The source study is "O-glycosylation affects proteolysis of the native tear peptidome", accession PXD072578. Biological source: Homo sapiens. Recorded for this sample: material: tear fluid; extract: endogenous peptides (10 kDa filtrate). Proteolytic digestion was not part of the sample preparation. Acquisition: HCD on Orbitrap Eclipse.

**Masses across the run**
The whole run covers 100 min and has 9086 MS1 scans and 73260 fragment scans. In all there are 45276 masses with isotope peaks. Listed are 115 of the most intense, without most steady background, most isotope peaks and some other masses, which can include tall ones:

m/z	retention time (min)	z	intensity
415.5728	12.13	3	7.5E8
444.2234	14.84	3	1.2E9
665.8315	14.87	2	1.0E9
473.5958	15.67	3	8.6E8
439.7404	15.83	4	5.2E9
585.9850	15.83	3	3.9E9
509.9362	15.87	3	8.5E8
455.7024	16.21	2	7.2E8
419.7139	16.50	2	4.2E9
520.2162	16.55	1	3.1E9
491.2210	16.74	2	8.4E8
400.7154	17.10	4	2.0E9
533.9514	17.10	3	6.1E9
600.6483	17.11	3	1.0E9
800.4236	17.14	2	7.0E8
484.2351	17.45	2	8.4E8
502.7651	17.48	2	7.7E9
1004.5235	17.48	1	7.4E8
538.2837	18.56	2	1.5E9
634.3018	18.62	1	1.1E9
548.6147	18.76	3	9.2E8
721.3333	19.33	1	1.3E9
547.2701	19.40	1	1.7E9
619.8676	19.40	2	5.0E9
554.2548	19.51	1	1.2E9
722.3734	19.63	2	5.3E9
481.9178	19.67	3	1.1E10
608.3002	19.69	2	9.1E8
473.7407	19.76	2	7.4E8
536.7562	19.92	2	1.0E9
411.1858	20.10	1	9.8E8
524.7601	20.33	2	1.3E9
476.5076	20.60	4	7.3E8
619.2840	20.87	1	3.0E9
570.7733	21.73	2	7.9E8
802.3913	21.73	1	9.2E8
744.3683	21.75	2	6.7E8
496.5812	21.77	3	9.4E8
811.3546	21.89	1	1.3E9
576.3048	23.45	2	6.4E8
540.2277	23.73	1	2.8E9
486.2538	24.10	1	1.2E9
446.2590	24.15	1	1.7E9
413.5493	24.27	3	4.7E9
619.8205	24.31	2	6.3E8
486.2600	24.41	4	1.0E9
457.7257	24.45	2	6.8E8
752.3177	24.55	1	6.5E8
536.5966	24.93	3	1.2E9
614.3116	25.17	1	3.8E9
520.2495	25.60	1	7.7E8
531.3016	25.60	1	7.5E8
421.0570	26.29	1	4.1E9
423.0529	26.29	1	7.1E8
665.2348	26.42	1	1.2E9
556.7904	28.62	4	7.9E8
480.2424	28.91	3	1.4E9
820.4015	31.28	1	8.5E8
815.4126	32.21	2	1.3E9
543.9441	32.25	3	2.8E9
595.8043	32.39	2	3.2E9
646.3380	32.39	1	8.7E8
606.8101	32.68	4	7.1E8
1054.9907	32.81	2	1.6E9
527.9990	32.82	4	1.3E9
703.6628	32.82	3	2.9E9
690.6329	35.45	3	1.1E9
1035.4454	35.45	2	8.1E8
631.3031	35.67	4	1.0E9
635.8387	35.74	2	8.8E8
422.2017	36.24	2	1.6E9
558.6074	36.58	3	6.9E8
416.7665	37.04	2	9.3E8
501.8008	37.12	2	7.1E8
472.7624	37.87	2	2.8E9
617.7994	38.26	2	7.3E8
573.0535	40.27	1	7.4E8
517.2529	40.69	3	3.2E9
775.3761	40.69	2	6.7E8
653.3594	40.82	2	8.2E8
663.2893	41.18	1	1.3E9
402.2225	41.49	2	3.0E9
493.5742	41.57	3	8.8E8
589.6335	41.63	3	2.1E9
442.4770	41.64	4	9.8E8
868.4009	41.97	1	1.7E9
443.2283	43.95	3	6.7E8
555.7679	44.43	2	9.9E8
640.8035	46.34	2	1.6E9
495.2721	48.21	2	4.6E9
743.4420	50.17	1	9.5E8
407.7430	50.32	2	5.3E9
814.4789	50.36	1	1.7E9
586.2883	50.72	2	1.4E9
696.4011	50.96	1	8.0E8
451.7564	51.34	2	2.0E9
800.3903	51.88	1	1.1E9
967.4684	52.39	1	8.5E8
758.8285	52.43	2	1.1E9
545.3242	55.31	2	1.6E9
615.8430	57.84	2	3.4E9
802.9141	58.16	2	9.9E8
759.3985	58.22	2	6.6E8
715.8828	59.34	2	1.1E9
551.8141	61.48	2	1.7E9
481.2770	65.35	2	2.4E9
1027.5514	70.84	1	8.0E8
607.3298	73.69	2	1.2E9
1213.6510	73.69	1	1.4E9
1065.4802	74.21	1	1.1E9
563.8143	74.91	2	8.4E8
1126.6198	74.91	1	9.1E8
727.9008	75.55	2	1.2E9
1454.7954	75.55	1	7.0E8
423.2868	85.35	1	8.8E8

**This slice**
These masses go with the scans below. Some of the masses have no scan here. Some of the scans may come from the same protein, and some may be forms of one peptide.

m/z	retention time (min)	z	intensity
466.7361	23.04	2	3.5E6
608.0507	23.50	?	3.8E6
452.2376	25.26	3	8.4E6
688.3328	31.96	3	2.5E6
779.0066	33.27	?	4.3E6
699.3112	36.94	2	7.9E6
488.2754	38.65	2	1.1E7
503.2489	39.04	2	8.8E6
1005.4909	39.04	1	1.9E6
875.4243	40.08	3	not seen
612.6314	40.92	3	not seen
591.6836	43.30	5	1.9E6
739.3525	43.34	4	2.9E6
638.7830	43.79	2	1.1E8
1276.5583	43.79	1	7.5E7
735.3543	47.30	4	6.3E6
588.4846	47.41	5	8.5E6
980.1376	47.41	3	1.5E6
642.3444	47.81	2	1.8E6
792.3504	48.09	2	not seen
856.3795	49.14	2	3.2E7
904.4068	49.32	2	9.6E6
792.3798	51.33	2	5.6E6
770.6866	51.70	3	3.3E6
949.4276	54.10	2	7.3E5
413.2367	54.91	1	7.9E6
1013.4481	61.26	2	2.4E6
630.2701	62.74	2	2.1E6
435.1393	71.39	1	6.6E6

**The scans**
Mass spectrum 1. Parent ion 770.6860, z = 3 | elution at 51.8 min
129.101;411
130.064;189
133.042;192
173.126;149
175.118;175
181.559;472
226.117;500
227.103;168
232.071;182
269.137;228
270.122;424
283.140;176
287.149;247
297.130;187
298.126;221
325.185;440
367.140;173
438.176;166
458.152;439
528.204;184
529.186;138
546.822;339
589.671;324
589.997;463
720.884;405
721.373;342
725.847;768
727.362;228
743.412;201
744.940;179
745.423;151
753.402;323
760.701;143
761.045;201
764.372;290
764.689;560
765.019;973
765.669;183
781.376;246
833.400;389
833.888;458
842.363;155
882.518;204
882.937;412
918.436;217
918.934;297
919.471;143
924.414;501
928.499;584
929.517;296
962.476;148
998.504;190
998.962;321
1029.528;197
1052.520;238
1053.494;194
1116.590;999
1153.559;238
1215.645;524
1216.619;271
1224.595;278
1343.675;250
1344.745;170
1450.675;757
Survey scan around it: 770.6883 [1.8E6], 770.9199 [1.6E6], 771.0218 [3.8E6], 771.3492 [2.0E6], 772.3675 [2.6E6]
Fragment annotation:
mz,ion
175.118,y1
764.372,y5
924.414,y6
1052.520,y7
1153.559,y8
1224.595,y9
1450.675,y11
725.847,y11++
833.400,y13++
882.937,y14++
918.436,y15++
781.376,y12-NH3++
297.130,b2-H2O
458.152,b3-NH3
528.204,b4-H2O
529.186,b4-NH3
842.363,b7-H2O
287.149,a2
764.689,p-H2O+++
765.019,p-NH3+++
133.042,immonium C(cam)
918.934,y15++ isotope
Top candidate: QWC[Carbamidomethyl]AVSQPEATKC[Carbamidomethyl]FQWQR (prob. 0.99)

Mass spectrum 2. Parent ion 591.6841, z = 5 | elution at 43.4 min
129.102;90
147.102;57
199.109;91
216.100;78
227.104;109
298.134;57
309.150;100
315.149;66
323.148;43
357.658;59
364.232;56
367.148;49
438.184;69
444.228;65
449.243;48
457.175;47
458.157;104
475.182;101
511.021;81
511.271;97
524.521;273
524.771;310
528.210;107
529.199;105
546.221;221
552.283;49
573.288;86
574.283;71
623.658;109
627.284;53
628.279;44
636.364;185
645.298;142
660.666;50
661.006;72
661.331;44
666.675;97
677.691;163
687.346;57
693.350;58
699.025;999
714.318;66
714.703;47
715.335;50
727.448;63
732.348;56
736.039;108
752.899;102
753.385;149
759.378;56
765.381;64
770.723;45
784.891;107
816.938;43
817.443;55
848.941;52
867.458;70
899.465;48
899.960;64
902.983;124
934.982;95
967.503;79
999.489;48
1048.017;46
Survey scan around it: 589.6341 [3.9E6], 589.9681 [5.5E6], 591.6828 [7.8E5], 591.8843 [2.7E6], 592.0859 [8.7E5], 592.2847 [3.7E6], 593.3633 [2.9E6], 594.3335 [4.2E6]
Fragment annotation:
mz,ion
784.891,y11++
848.941,y12++
899.465,y13++
934.982,y14++
623.658,y14+++
666.675,y15+++
699.025,y16+++
770.723,y18+++
315.149,b2
475.182,b3
546.221,b4
816.938,y12-CH4SO++
902.983,y14-CH4SO++
457.175,b3-H2O
458.157,b3-NH3
528.210,b4-H2O
627.284,b5-H2O
714.318,b6-H2O
817.443,y12-CH4SO++ isotope
899.960,y13++ isotope
Top candidate: QWC[Carbamidomethyl]AVSQPEATKC[Carbamidomethyl]FQWQRNM[Oxidation]RKV (prob. 0.90)

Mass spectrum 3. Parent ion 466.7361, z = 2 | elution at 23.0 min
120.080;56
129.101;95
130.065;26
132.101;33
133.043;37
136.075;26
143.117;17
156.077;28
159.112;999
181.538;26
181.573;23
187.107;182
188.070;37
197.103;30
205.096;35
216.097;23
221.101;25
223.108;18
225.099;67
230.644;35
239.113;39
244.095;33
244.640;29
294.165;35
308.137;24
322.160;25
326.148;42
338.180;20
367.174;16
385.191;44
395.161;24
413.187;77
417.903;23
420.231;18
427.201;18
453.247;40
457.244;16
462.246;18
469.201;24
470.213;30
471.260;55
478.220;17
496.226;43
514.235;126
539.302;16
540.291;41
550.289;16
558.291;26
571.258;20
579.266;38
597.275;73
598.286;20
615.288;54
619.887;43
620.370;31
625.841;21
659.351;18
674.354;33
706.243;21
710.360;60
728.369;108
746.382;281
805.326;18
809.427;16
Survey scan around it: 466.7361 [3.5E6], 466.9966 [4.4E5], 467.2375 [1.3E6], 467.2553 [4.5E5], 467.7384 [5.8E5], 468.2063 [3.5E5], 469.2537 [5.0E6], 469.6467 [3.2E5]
Fragment annotation:
mz,ion
132.101,y1
471.260,y4
558.291,y5
659.351,y6
746.382,y7
187.107,b2
453.247,y4-H2O
728.369,y7-H2O
159.112,a2
197.103,SH-CO internal
225.099,SH internal
239.113,HT internal
308.137,TSH-H2O internal
326.148,TSH internal
Top candidate: SVSTSHTTI (prob. 0.70)

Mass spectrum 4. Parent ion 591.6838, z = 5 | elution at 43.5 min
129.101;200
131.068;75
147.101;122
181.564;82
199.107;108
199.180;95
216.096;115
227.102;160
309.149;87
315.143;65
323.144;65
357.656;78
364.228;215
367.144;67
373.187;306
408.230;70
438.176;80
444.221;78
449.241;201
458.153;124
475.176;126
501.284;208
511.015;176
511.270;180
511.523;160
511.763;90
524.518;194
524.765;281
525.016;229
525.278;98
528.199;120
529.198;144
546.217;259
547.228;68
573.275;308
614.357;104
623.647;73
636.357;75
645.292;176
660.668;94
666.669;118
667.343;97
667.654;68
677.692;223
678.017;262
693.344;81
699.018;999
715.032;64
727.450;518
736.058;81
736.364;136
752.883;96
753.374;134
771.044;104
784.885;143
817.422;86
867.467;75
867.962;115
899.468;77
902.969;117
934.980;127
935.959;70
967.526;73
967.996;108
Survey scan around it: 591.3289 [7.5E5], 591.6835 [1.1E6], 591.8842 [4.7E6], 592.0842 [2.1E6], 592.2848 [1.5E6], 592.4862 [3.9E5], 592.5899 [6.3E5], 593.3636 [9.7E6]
The same precursor as scan 2 and at about the same time. Shared peaks include that scan's b3, b4, y11++, y13++, y14++, y14+++, y15+++ and y16+++.
Fragment annotation:
mz,ion
784.885,y11++
899.468,y13++
934.980,y14++
623.647,y14+++
666.669,y15+++
699.018,y16+++
315.143,b2
475.176,b3
546.217,b4
645.292,b5
752.883,y11-CH4SO++
458.153,b3-NH3
528.199,b4-H2O
Top candidate: QWC[Carbamidomethyl]AVSQPEATKC[Carbamidomethyl]FQWQRNM[Oxidation]RKV (prob. 0.90)

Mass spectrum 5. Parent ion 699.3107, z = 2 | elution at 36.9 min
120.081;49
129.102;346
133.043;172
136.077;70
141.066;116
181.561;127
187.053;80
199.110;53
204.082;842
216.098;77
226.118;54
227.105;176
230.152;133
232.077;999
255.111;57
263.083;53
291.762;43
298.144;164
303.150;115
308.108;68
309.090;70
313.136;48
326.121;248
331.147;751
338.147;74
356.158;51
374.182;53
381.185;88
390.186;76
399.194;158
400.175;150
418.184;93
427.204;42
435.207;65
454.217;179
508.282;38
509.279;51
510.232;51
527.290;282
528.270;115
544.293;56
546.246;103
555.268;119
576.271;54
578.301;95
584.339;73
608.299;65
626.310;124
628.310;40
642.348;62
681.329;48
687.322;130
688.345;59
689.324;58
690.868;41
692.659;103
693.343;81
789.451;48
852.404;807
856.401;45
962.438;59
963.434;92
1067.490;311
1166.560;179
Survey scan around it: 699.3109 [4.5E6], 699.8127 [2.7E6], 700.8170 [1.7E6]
Fragment annotation:
mz,ion
326.121,y2
454.217,y3
555.268,y4
626.310,y5
852.404,y7
1067.490,y9
1166.560,y10
232.077,b2
331.147,b3
418.184,b4
546.246,b5
308.108,y2-H2O
608.299,y5-H2O
962.438,y8-H2O
963.434,y8-NH3
313.136,b3-H2O
400.175,b4-H2O
133.043,a1
204.082,a2
303.150,a3
390.186,a4
199.110,PE-CO internal
227.105,PE internal
230.152,TK internal
298.144,PEA internal
399.194,PEAT internal
527.290,PEATK internal
687.322,PEATKC[Carbamidomethyl] internal
120.081,immonium F
Top candidate: C[Carbamidomethyl]AVSQPEATKC[Carbamidomethyl]F (prob. 0.99)

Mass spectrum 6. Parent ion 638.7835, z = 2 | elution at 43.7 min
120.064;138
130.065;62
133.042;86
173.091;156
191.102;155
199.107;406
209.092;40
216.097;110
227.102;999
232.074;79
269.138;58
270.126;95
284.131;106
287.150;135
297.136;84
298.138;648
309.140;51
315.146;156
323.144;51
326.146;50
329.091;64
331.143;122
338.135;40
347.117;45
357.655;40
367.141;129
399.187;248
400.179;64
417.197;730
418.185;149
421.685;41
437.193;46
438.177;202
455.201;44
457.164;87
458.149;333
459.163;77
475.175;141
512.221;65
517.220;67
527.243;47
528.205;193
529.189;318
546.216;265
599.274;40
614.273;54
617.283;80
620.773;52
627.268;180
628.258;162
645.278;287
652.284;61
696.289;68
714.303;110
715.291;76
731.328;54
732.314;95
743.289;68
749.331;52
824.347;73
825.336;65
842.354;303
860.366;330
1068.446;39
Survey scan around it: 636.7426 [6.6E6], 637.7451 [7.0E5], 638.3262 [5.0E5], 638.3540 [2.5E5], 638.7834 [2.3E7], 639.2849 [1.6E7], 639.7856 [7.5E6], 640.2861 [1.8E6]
Compared with scan 4, this peptide measures about 1677.83 Da lighter. The peaks in common include that scan's b2, b3, b4 and b5.
Fragment annotation:
mz,ion
120.064,y1
191.102,y2
417.197,y4
315.146,b2
475.175,b3
546.216,b4
645.278,b5
732.314,b6
860.366,b7
173.091,y2-H2O
399.187,y4-H2O
527.243,y5-H2O
614.273,y6-H2O
297.136,b2-H2O
457.164,b3-H2O
458.149,b3-NH3
528.205,b4-H2O
529.189,b4-NH3
627.268,b5-H2O
628.258,b5-NH3
714.303,b6-H2O
715.291,b6-NH3
842.354,b7-H2O
1068.446,b9-H2O
287.150,a2
617.283,a5
199.107,PE-CO internal
209.092,PE-H2O internal
216.097,SQ internal
227.102,PE internal
232.074,C[Carbamidomethyl]A internal
298.138,PEA internal
331.143,C[Carbamidomethyl]AV internal
347.117,WC[Carbamidomethyl] internal
517.220,WC[Carbamidomethyl]AV internal
133.042,immonium C(cam)
Top candidate: QWC[Carbamidomethyl]AVSQPEAT (prob. 0.99)

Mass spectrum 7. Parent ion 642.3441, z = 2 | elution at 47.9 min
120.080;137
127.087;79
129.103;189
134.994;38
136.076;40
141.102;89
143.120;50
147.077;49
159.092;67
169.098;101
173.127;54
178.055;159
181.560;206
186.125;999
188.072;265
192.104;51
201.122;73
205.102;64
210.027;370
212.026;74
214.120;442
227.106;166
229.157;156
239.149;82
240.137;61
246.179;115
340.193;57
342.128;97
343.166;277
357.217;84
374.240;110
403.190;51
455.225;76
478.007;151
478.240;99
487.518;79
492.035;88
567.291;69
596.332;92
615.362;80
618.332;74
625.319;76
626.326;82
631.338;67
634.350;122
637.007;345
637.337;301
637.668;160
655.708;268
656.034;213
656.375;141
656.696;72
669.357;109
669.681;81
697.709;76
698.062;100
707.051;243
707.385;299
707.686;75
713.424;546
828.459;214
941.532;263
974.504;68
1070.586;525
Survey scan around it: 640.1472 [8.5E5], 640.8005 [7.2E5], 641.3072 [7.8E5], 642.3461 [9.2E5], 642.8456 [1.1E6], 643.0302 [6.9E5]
Fragment annotation:
mz,ion
246.179,y2
374.240,y3
713.424,y6
357.217,y6++
828.459,y7
941.532,y8
1070.586,y9
214.120,b2
343.166,b3
229.157,y2-NH3
186.125,a2
Top candidate: NVEIDPEIQKV (prob. 0.98)

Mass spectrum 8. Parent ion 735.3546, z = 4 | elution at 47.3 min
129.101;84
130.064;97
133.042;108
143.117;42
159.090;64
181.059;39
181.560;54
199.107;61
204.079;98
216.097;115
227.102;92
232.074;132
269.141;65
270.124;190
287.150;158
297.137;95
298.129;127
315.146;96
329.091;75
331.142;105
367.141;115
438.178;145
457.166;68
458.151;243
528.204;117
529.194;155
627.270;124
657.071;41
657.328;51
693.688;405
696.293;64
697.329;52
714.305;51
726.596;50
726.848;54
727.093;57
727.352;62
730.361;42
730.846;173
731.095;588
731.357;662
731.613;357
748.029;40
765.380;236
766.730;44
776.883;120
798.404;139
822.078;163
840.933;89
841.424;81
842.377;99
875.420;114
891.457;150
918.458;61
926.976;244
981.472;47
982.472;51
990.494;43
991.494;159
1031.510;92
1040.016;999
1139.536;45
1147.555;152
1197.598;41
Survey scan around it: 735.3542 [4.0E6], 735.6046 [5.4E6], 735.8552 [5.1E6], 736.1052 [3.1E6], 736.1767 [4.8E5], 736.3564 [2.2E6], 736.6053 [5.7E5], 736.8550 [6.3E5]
Against scan 4, the neutral mass is about 15.99 Da lighter. Recurring here: scan 4's b2. Moved by the same mass, divided by the ion's charge: scan 4's y11++ to 776.883, y13++ to 891.457, y14++ to 926.976, y16+++ to 693.688.
Fragment annotation:
mz,ion
776.883,y11++
840.933,y12++
891.457,y13++
926.976,y14++
991.494,y15++
1040.016,y16++
693.688,y16+++
1147.555,y18++
765.380,y18+++
798.404,y19+++
822.078,y20+++
875.420,y21+++
315.146,b2
918.458,y14-NH3++
1031.510,y16-NH3++
297.137,b2-H2O
457.166,b3-H2O
458.151,b3-NH3
528.204,b4-H2O
529.194,b4-NH3
627.270,b5-H2O
714.305,b6-H2O
287.150,a2
730.846,p-H2O++++
731.095,p-NH3++++
199.107,PE-CO internal
204.079,C[Carbamidomethyl]A-CO internal
216.097,SQ internal
227.102,PE internal
232.074,C[Carbamidomethyl]A internal
331.142,C[Carbamidomethyl]AV internal
133.042,immonium C(cam)
159.090,immonium W
Top candidate: QWC[Carbamidomethyl]AVSQPEATKC[Carbamidomethyl]FQWQRNMRKV (prob. 0.90)

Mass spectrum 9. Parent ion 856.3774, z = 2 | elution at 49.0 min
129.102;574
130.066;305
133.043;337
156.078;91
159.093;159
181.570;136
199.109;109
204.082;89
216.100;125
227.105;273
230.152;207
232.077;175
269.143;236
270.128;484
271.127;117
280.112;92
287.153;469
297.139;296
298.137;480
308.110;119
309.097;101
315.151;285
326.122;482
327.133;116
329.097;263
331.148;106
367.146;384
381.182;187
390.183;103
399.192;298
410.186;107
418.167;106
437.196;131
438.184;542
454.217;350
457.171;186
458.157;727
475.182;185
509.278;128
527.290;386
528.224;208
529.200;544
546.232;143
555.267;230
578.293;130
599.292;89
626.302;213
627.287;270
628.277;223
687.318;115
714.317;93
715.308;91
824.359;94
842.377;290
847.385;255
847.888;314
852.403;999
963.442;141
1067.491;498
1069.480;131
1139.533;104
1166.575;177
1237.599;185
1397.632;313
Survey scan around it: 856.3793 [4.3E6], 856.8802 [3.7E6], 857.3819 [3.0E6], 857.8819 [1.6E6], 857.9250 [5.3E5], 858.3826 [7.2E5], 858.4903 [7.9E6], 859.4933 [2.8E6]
Against scan 5, the neutral mass is about 314.13 Da heavier. Shared peaks include scan 5's y2, y3, y4, y5, y7, y9 and y10.
Fragment annotation:
mz,ion
326.122,y2
454.217,y3
555.267,y4
626.302,y5
852.403,y7
1067.491,y9
1166.575,y10
1237.599,y11
1397.632,y12
315.151,b2
475.182,b3
308.110,y2-H2O
437.196,y3-NH3
963.442,y8-NH3
297.139,b2-H2O
457.171,b3-H2O
458.157,b3-NH3
529.200,b4-NH3
627.287,b5-H2O
714.317,b6-H2O
842.377,b7-H2O
287.153,a2
847.385,p-H2O++
847.888,p-NH3++
331.148,C[Carbamidomethyl]AV internal
390.183,TKC[Carbamidomethyl] internal
399.192,PEAT internal
527.290,PEATK internal
687.318,PEATKC[Carbamidomethyl] internal
133.043,immonium C(cam)
159.093,immonium W
Top candidate: QWC[Carbamidomethyl]AVSQPEATKC[Carbamidomethyl]F (prob. 0.99)

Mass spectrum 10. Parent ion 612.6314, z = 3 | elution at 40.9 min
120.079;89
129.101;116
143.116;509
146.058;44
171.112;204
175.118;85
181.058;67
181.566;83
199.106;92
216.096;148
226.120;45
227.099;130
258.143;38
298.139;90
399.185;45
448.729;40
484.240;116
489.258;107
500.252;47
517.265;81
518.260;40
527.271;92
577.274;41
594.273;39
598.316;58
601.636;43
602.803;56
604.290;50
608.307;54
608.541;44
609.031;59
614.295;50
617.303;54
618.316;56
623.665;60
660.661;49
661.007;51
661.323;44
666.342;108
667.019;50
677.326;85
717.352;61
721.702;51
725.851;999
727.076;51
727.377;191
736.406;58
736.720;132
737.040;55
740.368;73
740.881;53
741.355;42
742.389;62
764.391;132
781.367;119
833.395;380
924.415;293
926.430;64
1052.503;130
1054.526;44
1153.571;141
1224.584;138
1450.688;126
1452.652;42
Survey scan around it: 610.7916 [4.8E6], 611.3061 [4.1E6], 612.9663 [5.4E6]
Compared with scan 1, the neutral mass is about 474.16 Da lighter. The peaks in common include scan 1's y1, y6, y7, y8, y9, y11, y11++ and y13++.
Fragment annotation:
mz,ion
175.118,y1
489.258,y3
617.303,y4
764.391,y5
924.415,y6
1052.503,y7
1153.571,y8
577.274,y8++
1224.584,y9
677.326,y10++
1450.688,y11
725.851,y11++
833.395,y13++
171.112,b2
258.143,b3
604.290,y9-NH3++
781.367,y12-NH3++
143.116,a2
216.096,SQ internal
226.120,QP internal
298.139,PEA internal
399.185,PEAT internal
120.079,immonium F
Top candidate: AVSQPEATKC[Carbamidomethyl]FQWQR (prob. 0.99)

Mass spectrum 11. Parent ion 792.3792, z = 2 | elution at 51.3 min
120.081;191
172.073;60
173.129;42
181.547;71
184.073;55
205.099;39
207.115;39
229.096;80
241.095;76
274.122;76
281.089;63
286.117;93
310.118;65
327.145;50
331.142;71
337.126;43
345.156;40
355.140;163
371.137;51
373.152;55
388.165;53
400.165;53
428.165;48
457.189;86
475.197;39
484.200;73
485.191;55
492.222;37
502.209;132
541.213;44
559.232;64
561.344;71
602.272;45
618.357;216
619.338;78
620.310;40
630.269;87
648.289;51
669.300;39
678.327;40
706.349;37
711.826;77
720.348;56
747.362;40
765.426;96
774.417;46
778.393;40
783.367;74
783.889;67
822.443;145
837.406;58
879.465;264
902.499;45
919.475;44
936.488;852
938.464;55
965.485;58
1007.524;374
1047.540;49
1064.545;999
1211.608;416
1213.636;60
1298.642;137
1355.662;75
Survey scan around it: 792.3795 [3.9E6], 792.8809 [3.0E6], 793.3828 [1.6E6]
Fragment annotation:
mz,ion
561.344,y5
618.357,y6
765.426,y7
822.443,y8
879.465,y9
936.488,y10
1007.524,y11
1064.545,y12
1211.608,y13
1298.642,y14
1355.662,y15
678.327,y15++
172.073,b3
229.096,b4
286.117,b5
373.152,b6
919.475,y10-NH3
1047.540,y12-NH3
355.140,b6-H2O
502.209,b7-H2O
559.232,b8-H2O
630.269,b9-H2O
783.367,p-H2O++
205.099,FG internal
120.081,immonium F
Top candidate: GGGGGSFGAGGGFGSRSLV (prob. 0.99)

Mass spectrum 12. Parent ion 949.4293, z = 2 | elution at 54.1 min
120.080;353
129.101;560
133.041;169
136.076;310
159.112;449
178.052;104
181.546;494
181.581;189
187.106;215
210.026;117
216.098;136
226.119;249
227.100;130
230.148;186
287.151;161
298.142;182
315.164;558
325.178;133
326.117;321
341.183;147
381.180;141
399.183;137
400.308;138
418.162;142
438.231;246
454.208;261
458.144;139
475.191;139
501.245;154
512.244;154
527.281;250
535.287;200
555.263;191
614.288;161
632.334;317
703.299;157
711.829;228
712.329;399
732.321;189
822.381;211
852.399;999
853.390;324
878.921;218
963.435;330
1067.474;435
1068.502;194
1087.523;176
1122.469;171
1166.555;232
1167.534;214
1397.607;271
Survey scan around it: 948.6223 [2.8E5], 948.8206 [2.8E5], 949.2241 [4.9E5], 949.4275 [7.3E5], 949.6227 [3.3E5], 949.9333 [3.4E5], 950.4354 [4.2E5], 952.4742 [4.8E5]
Relative to scan 9, this peptide measures about 186.10 Da heavier. Recurring here: scan 9's y2, y3, y4, y7, y9, y10 and y12. Moved by the same mass: that scan's b2 to 501.245 (b4 here).
Fragment annotation:
mz,ion
326.117,y2
454.208,y3
555.263,y4
852.399,y7
1067.474,y9
1166.555,y10
1397.607,y12
187.106,b2
315.164,b3
501.245,b4
732.321,b6
963.435,y8-NH3
298.142,b3-NH3
159.112,a2
216.098,SQ internal
226.119,QP internal
227.100,PE internal
230.148,TK internal
527.281,PEATK internal
120.080,immonium F
133.041,immonium C(cam)
Top candidate: SVQWC[Carbamidomethyl]AVSQPEATKC[Carbamidomethyl]F (prob. 0.99)

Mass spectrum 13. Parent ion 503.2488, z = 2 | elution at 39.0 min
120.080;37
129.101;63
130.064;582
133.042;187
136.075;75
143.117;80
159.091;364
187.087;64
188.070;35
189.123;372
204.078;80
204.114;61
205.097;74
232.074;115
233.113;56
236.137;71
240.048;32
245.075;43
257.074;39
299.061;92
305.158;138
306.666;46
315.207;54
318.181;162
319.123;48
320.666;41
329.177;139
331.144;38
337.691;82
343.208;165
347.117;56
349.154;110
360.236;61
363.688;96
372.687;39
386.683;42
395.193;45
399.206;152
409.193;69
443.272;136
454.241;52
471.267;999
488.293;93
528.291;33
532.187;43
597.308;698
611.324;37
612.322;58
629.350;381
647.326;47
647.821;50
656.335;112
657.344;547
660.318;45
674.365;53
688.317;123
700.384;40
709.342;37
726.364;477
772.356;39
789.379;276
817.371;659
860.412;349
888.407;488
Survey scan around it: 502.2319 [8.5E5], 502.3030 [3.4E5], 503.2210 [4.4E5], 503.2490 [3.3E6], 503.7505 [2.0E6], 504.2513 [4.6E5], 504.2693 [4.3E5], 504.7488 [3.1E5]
Fragment annotation:
mz,ion
189.123,y2
349.154,y3
343.208,b3
471.267,b4
236.137,b4++
657.344,b5
329.177,b5++
817.371,b6
409.193,b6++
888.407,b7
331.144,y3-H2O
454.241,b4-NH3
320.666,b5-NH3++
443.272,a4
629.350,a5
789.379,a6
860.412,a7
204.078,C[Carbamidomethyl]A-CO internal
232.074,C[Carbamidomethyl]A internal
319.123,WC[Carbamidomethyl]-CO internal
347.117,WC[Carbamidomethyl] internal
133.042,immonium C(cam)
159.091,immonium W
Top candidate: RSVQWC[Carbamidomethyl]AV (prob. 0.99)

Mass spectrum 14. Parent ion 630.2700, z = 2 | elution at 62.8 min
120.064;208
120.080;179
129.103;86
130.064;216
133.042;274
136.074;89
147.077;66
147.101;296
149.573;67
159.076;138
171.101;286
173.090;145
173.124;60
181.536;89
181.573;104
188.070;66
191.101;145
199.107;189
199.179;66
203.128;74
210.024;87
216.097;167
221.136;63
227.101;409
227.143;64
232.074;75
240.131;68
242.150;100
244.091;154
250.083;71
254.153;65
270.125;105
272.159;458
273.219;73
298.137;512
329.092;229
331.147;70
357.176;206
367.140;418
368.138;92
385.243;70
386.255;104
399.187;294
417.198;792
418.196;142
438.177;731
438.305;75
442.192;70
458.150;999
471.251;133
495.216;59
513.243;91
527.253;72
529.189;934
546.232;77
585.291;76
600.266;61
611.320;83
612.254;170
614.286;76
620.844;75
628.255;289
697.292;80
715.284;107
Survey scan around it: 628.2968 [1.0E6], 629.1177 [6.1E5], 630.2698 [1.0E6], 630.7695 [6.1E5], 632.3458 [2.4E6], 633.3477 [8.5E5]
Against scan 6, this peptide measures about 17.03 Da lighter. Shared peaks include that scan's y1, y2 and y4. Moved by the same mass: scan 6's b3 to 458.150, b4 to 529.189, b5 to 628.255, b6 to 715.284.
Fragment annotation:
mz,ion
120.064,y1
191.101,y2
417.198,y4
458.150,b3
529.189,b4
628.255,b5
715.284,b6
173.090,y2-H2O
399.187,y4-H2O
527.253,y5-H2O
614.286,y6-H2O
270.125,a2
442.192,SQPE internal
133.042,immonium C(cam)
Top candidate: [Gln->pyro-Glu]-QWC[Carbamidomethyl]AVSQPEAT (prob. 0.99)

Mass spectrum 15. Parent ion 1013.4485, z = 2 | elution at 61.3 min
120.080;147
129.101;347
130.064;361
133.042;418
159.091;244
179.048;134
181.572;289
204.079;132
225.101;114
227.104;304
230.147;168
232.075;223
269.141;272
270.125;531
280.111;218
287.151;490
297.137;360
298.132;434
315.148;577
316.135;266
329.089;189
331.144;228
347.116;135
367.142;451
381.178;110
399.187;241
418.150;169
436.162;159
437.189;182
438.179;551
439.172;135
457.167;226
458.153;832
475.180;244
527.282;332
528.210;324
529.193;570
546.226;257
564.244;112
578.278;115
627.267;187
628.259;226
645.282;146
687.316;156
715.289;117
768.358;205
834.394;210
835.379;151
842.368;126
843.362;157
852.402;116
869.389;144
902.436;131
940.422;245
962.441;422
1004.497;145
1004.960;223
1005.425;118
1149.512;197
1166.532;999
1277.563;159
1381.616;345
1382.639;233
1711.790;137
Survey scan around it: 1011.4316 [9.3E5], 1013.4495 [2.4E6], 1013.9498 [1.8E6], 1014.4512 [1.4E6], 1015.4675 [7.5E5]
Relative to scan 1, this peptide measures about 284.15 Da lighter. Moved by the same mass: scan 1's y7 to 768.358 (y5 here), y8 to 869.389 (y6 here), y9 to 940.422 (y7 here), y11 to 1166.532 (y9 here).
Fragment annotation:
mz,ion
768.358,y5
869.389,y6
940.422,y7
1166.532,y9
1381.616,y11
1711.790,y14
315.148,b2
475.180,b3
645.282,b5
316.135,y2-NH3
1149.512,y9-NH3
1277.563,y10-NH3
297.137,b2-H2O
457.167,b3-H2O
458.153,b3-NH3
528.210,b4-H2O
529.193,b4-NH3
627.267,b5-H2O
628.259,b5-NH3
715.289,b6-NH3
842.368,b7-H2O
287.151,a2
204.079,C[Carbamidomethyl]A-CO internal
227.104,PE internal
232.075,C[Carbamidomethyl]A internal
331.144,C[Carbamidomethyl]AV internal
347.116,WC[Carbamidomethyl] internal
399.187,PEAT internal
527.282,PEATK internal
687.316,PEATKC[Carbamidomethyl] internal
120.080,immonium F
133.042,immonium C(cam)
159.091,immonium W
Top candidate: QWC[Carbamidomethyl]AVSQPEATKC[Carbamidomethyl]FQW (prob. 0.90)

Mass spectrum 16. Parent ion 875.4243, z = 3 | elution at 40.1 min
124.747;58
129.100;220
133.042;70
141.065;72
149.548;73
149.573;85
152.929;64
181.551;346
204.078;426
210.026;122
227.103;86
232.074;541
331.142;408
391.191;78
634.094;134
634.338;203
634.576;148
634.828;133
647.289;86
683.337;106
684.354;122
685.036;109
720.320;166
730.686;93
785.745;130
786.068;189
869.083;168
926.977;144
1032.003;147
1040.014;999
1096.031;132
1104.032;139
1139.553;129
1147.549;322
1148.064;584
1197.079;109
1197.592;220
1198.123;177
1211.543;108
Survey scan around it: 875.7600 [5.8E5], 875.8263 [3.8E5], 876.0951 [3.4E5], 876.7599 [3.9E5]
Compared with scan 8, this peptide measures about 314.14 Da lighter. Recurring here: that scan's y14++, y16++ and y18++.
Fragment annotation:
mz,ion
926.977,y14++
1040.014,y16++
1104.032,y17++
1147.549,y18++
1197.079,y19++
232.074,b2
331.142,b3
133.042,a1
204.078,a2
Top candidate: C[Carbamidomethyl]AVSQPEATKC[Carbamidomethyl]FQWQRNMRKV (prob. 0.90)

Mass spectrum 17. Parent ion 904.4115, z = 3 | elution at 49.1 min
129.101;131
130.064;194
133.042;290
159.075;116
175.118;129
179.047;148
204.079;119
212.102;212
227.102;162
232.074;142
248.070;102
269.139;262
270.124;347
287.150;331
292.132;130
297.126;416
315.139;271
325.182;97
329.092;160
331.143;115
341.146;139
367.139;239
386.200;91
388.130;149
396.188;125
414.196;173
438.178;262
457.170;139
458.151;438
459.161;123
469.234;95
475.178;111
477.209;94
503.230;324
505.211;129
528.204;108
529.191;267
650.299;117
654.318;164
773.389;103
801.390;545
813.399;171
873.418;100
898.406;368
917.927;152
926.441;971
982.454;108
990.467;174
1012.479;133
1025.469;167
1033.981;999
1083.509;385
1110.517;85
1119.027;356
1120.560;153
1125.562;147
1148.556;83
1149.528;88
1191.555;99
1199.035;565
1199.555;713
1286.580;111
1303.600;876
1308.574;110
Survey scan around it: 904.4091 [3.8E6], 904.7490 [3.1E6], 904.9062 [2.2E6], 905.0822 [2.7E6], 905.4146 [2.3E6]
Against scan 8, this peptide measures about 227.18 Da lighter. The peaks in common include scan 8's b2. Moved by the same mass, divided by the ion's charge: that scan's y14++ to 813.399 (y12++ here), y16++ to 926.441 (y14++ here), y18++ to 1033.981 (y16++ here).
Fragment annotation:
mz,ion
175.118,y1
813.399,y12++
926.441,y14++
990.467,y15++
1033.981,y16++
1083.509,y17++
1119.027,y18++
1199.035,y19++
315.139,b2
475.178,b3
873.418,y6-NH3
1148.556,y8-NH3
1308.574,y9-NH3
917.927,y14-NH3++
1025.469,y16-NH3++
1110.517,y18-NH3++
457.170,b3-H2O
458.151,b3-NH3
528.204,b4-H2O
529.191,b4-NH3
287.150,a2
898.406,p-H2O+++
204.079,C[Carbamidomethyl]A-CO internal
227.102,PE internal
232.074,C[Carbamidomethyl]A internal
331.143,C[Carbamidomethyl]AV internal
386.200,AVSQ internal
133.042,immonium C(cam)
Top candidate: QWC[Carbamidomethyl]AVSQPEATKC[Carbamidomethyl]FQWQRNMR (prob. 0.90)

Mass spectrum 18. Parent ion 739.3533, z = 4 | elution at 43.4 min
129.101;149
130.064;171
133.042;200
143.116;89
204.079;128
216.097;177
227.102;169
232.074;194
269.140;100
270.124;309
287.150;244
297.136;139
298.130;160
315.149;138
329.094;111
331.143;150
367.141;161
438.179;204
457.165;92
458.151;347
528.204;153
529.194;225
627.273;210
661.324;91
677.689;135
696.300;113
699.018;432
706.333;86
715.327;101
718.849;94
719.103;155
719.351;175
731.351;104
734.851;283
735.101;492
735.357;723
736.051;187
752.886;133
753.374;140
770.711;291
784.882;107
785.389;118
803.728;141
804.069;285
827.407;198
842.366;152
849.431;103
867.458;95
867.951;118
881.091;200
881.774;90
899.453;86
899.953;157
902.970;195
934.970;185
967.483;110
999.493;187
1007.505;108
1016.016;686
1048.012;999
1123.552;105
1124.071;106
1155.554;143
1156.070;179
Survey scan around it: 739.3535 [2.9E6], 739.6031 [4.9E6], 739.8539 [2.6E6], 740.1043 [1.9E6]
Same neutral mass as scan 2, in a different charge state and at about the same time. Shared peaks include that scan's b2, y11++, y13++, y14++, y16+++ and y18+++.
Fragment annotation:
mz,ion
784.882,y11++
899.453,y13++
934.970,y14++
999.493,y15++
1048.012,y16++
699.018,y16+++
1155.554,y18++
770.711,y18+++
803.728,y19+++
827.407,y20+++
315.149,b2
752.886,y11-CH4SO++
867.458,y13-CH4SO++
902.970,y14-CH4SO++
1016.016,y16-CH4SO++
297.136,b2-H2O
457.165,b3-H2O
458.151,b3-NH3
528.204,b4-H2O
529.194,b4-NH3
627.273,b5-H2O
842.366,b7-H2O
287.150,a2
734.851,p-H2O++++
735.101,p-NH3++++
204.079,C[Carbamidomethyl]A-CO internal
216.097,SQ internal
227.102,PE internal
232.074,C[Carbamidomethyl]A internal
331.143,C[Carbamidomethyl]AV internal
133.042,immonium C(cam)
735.357,p-NH3++++ isotope
785.389,y11++ isotope
804.069,y19+++ isotope
899.953,y13++ isotope
Top candidate: QWC[Carbamidomethyl]AVSQPEATKC[Carbamidomethyl]FQWQRNM[Oxidation]RKV (prob. 0.90)

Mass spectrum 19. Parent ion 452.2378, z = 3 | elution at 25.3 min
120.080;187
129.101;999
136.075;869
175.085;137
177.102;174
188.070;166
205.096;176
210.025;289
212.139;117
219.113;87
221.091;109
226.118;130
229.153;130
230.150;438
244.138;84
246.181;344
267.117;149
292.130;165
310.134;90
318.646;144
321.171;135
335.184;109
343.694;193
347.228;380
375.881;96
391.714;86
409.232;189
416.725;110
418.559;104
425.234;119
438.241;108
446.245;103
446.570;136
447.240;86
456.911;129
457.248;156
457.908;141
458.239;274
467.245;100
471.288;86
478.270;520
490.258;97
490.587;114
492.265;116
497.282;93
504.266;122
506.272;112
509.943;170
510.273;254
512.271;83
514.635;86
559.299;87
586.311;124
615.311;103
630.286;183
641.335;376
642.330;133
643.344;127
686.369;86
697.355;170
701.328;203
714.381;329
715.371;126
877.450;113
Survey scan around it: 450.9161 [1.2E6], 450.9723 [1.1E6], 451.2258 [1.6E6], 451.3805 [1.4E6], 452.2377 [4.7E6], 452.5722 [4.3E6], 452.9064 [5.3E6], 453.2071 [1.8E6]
Fragment annotation:
mz,ion
246.181,y2
347.228,y3
478.270,y4
641.335,y5
321.171,y5++
129.101,b2++
471.288,b4
586.311,b5
643.344,b6
714.381,b7
877.450,b8
229.153,y2-NH3
697.355,b7-NH3
446.570,p-NH3+++
212.139,TK-H2O internal
230.150,TK internal
292.130,GAY internal
136.075,immonium Y
Top candidate: KKDVDGAYMTKV (prob. 0.99)

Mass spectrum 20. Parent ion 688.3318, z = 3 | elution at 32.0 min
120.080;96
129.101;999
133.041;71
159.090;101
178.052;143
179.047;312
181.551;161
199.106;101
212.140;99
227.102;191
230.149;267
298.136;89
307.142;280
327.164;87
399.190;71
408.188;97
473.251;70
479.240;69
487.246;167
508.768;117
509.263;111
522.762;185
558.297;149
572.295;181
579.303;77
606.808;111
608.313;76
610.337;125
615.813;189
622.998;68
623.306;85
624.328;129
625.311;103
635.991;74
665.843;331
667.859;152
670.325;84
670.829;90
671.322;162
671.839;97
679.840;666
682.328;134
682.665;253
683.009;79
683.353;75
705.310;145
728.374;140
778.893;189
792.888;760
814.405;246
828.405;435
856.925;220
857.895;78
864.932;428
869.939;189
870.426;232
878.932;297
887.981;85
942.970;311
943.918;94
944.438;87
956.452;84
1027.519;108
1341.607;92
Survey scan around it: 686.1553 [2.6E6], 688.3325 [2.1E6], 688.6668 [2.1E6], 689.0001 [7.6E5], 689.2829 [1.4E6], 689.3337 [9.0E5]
Fragment annotation:
mz,ion
179.047,y1
307.142,y2
408.188,y3
705.310,y6
487.246,b7++
522.762,b8++
572.295,b9++
615.813,b10++
679.840,b11++
728.374,b12++
792.888,b13++
828.405,b14++
878.932,b15++
942.970,b16++
610.337,b5-NH3
956.452,b7-NH3
606.808,b10-H2O++
670.829,b11-H2O++
671.322,b11-NH3++
869.939,b15-H2O++
870.426,b15-NH3++
682.328,p-H2O+++
682.665,p-NH3+++
199.106,PE-CO internal
212.140,TK-H2O internal
227.102,PE internal
230.149,TK internal
399.190,PEAT internal
159.090,immonium W
Top candidate: RRSVQWC[Carbamidomethyl]AVSQPEATKC[Carbamidomethyl] (prob. 0.99)

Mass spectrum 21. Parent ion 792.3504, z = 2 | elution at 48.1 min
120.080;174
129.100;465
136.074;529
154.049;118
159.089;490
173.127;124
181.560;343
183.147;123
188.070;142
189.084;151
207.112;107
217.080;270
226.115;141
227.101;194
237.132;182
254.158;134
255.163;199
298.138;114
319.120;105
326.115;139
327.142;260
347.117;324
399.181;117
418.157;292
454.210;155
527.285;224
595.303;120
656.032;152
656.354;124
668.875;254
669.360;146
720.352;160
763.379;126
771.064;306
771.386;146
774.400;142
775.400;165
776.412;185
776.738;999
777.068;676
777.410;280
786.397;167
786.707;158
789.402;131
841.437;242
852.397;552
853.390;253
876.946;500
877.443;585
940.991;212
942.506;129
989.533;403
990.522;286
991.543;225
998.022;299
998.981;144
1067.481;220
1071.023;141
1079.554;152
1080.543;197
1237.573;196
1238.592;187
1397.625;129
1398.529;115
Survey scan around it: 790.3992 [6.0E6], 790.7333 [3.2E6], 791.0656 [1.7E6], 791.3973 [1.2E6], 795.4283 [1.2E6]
Compared with scan 9, the neutral mass is about 128.05 Da lighter. Shared peaks include that scan's y2, y3, y7, y9, y11 and y12.
Fragment annotation:
mz,ion
326.115,y2
454.210,y3
852.397,y7
1067.481,y9
1237.573,y11
1397.625,y12
347.117,b2
418.157,b3
319.120,a2
120.080,immonium F
159.089,immonium W
Top candidate: WC[Carbamidomethyl]AVSQPEATKC[Carbamidomethyl]F (prob. 0.99)

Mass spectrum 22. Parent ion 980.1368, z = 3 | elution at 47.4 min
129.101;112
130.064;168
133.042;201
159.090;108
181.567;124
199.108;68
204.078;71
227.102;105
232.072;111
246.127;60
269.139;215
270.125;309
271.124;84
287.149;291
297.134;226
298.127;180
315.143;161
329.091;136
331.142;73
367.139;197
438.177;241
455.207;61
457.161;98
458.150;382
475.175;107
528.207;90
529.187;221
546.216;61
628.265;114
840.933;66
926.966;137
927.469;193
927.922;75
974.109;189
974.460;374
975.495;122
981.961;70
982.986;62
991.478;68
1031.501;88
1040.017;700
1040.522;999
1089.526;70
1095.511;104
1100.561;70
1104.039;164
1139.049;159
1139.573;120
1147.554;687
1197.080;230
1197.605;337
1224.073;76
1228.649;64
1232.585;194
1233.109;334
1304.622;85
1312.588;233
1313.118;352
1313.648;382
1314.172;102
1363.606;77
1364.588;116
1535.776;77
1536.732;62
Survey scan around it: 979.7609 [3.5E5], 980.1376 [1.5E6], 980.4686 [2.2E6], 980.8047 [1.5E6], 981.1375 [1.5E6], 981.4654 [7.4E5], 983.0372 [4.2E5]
Same neutral mass as scan 8, at another charge and at about the same time. Recurring here: scan 8's b2, y12++, y14++, y15++, y16++ and y18++.
Fragment annotation:
mz,ion
840.933,y12++
926.966,y14++
991.478,y15++
1040.017,y16++
1104.039,y17++
1147.554,y18++
1197.080,y19++
315.143,b2
475.175,b3
546.216,b4
1100.561,y8-NH3
1228.649,y9-NH3
982.986,y15-NH3++
1031.501,y16-NH3++
1095.511,y17-NH3++
1139.049,y18-NH3++
297.134,b2-H2O
457.161,b3-H2O
458.150,b3-NH3
528.207,b4-H2O
529.187,b4-NH3
628.265,b5-NH3
287.149,a2
974.109,p-H2O+++
974.460,p-NH3+++
199.108,PE-CO internal
204.078,C[Carbamidomethyl]A-CO internal
227.102,PE internal
232.072,C[Carbamidomethyl]A internal
331.142,C[Carbamidomethyl]AV internal
133.042,immonium C(cam)
159.090,immonium W
927.469,y14++ isotope
1040.522,y16++ isotope
Top candidate: QWC[Carbamidomethyl]AVSQPEATKC[Carbamidomethyl]FQWQRNMRKV (prob. 0.90)

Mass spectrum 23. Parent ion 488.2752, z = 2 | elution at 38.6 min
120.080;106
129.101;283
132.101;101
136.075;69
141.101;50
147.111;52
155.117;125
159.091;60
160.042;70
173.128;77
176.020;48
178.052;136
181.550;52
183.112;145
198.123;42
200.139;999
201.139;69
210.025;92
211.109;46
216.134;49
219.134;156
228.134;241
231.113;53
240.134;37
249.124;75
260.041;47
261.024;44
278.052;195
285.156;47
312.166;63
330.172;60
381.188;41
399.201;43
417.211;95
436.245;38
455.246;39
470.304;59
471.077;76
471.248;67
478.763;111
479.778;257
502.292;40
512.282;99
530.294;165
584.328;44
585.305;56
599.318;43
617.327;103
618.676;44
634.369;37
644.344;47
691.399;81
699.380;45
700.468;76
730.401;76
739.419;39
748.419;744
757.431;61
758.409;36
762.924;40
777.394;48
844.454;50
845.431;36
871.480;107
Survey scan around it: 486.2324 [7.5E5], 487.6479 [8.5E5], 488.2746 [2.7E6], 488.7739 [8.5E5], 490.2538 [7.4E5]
Fragment annotation:
mz,ion
132.101,y1
219.134,y2
691.399,y7
748.419,y8
228.134,b2
285.156,b3
844.454,b9
730.401,y8-H2O
211.109,b2-NH3
200.139,a2
198.123,SK-H2O internal
216.134,SK internal
Top candidate: NLGGSKSISI (prob. 0.99)

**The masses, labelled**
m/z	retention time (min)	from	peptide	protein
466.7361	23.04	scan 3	SVSTSHTTI (uncertain)	KRT1 (or a close relative), a contaminant, if the peptide is right
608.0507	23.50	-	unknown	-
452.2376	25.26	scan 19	KKDVDGAYMTKV	KRT1 (or a close relative), a contaminant
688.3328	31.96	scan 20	RRSVQWC[Carbamidomethyl]AVSQPEATKC[Carbamidomethyl]	LTF
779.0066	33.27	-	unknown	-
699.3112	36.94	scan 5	C[Carbamidomethyl]AVSQPEATKC[Carbamidomethyl]F	LTF
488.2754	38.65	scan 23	NLGGSKSISI	KRT1 (or a close relative), a contaminant
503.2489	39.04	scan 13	RSVQWC[Carbamidomethyl]AV	LTF
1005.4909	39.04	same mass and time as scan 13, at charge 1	RSVQWC[Carbamidomethyl]AV	LTF
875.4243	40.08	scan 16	C[Carbamidomethyl]AVSQPEATKC[Carbamidomethyl]FQWQRNMRKV	LTF
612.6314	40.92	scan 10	AVSQPEATKC[Carbamidomethyl]FQWQR	LTF
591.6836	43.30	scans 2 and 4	QWC[Carbamidomethyl]AVSQPEATKC[Carbamidomethyl]FQWQRNM[Oxidation]RKV	LTF
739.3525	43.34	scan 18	QWC[Carbamidomethyl]AVSQPEATKC[Carbamidomethyl]FQWQRNM[Oxidation]RKV	LTF
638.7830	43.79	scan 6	QWC[Carbamidomethyl]AVSQPEAT	LTF
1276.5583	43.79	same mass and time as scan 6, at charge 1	QWC[Carbamidomethyl]AVSQPEAT	LTF
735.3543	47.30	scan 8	QWC[Carbamidomethyl]AVSQPEATKC[Carbamidomethyl]FQWQRNMRKV	LTF
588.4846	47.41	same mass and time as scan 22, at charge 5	QWC[Carbamidomethyl]AVSQPEATKC[Carbamidomethyl]FQWQRNMRKV	LTF
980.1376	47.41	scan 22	QWC[Carbamidomethyl]AVSQPEATKC[Carbamidomethyl]FQWQRNMRKV	LTF
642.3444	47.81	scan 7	NVEIDPEIQKV	KRT1 (or a close relative), a contaminant
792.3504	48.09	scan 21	WC[Carbamidomethyl]AVSQPEATKC[Carbamidomethyl]F	LTF
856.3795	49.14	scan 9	QWC[Carbamidomethyl]AVSQPEATKC[Carbamidomethyl]F	LTF
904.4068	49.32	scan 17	QWC[Carbamidomethyl]AVSQPEATKC[Carbamidomethyl]FQWQRNMR	LTF
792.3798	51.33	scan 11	GGGGGSFGAGGGFGSRSLV	KRT1 (or a close relative), a contaminant
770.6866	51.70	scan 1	QWC[Carbamidomethyl]AVSQPEATKC[Carbamidomethyl]FQWQR	LTF
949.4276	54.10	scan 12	SVQWC[Carbamidomethyl]AVSQPEATKC[Carbamidomethyl]F	LTF
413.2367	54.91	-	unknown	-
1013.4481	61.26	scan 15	QWC[Carbamidomethyl]AVSQPEATKC[Carbamidomethyl]FQW	LTF
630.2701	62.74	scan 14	[Gln->pyro-Glu]-QWC[Carbamidomethyl]AVSQPEAT	LTF
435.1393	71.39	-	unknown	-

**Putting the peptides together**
- Scans 1, 2, 4, 5, 6, 8, 9, 10, 12, 13, 14, 15, 16, 17, 18, 20, 21 and 22: 13 peptides of Lactotransferrin (LTF, P02788). These scans cover residues 22-48 of its 710 residues.
- Scans 7, 11, 19 and 23: 4 peptides of Keratin, type II cytoskeletal 1 (KRT1, P04264), a common contaminant. These scans cover residues 50-78, 166-176 and 288-299 of its 644 residues. 1 of the peptides could also come from a close relative. Scan 3 may belong here too.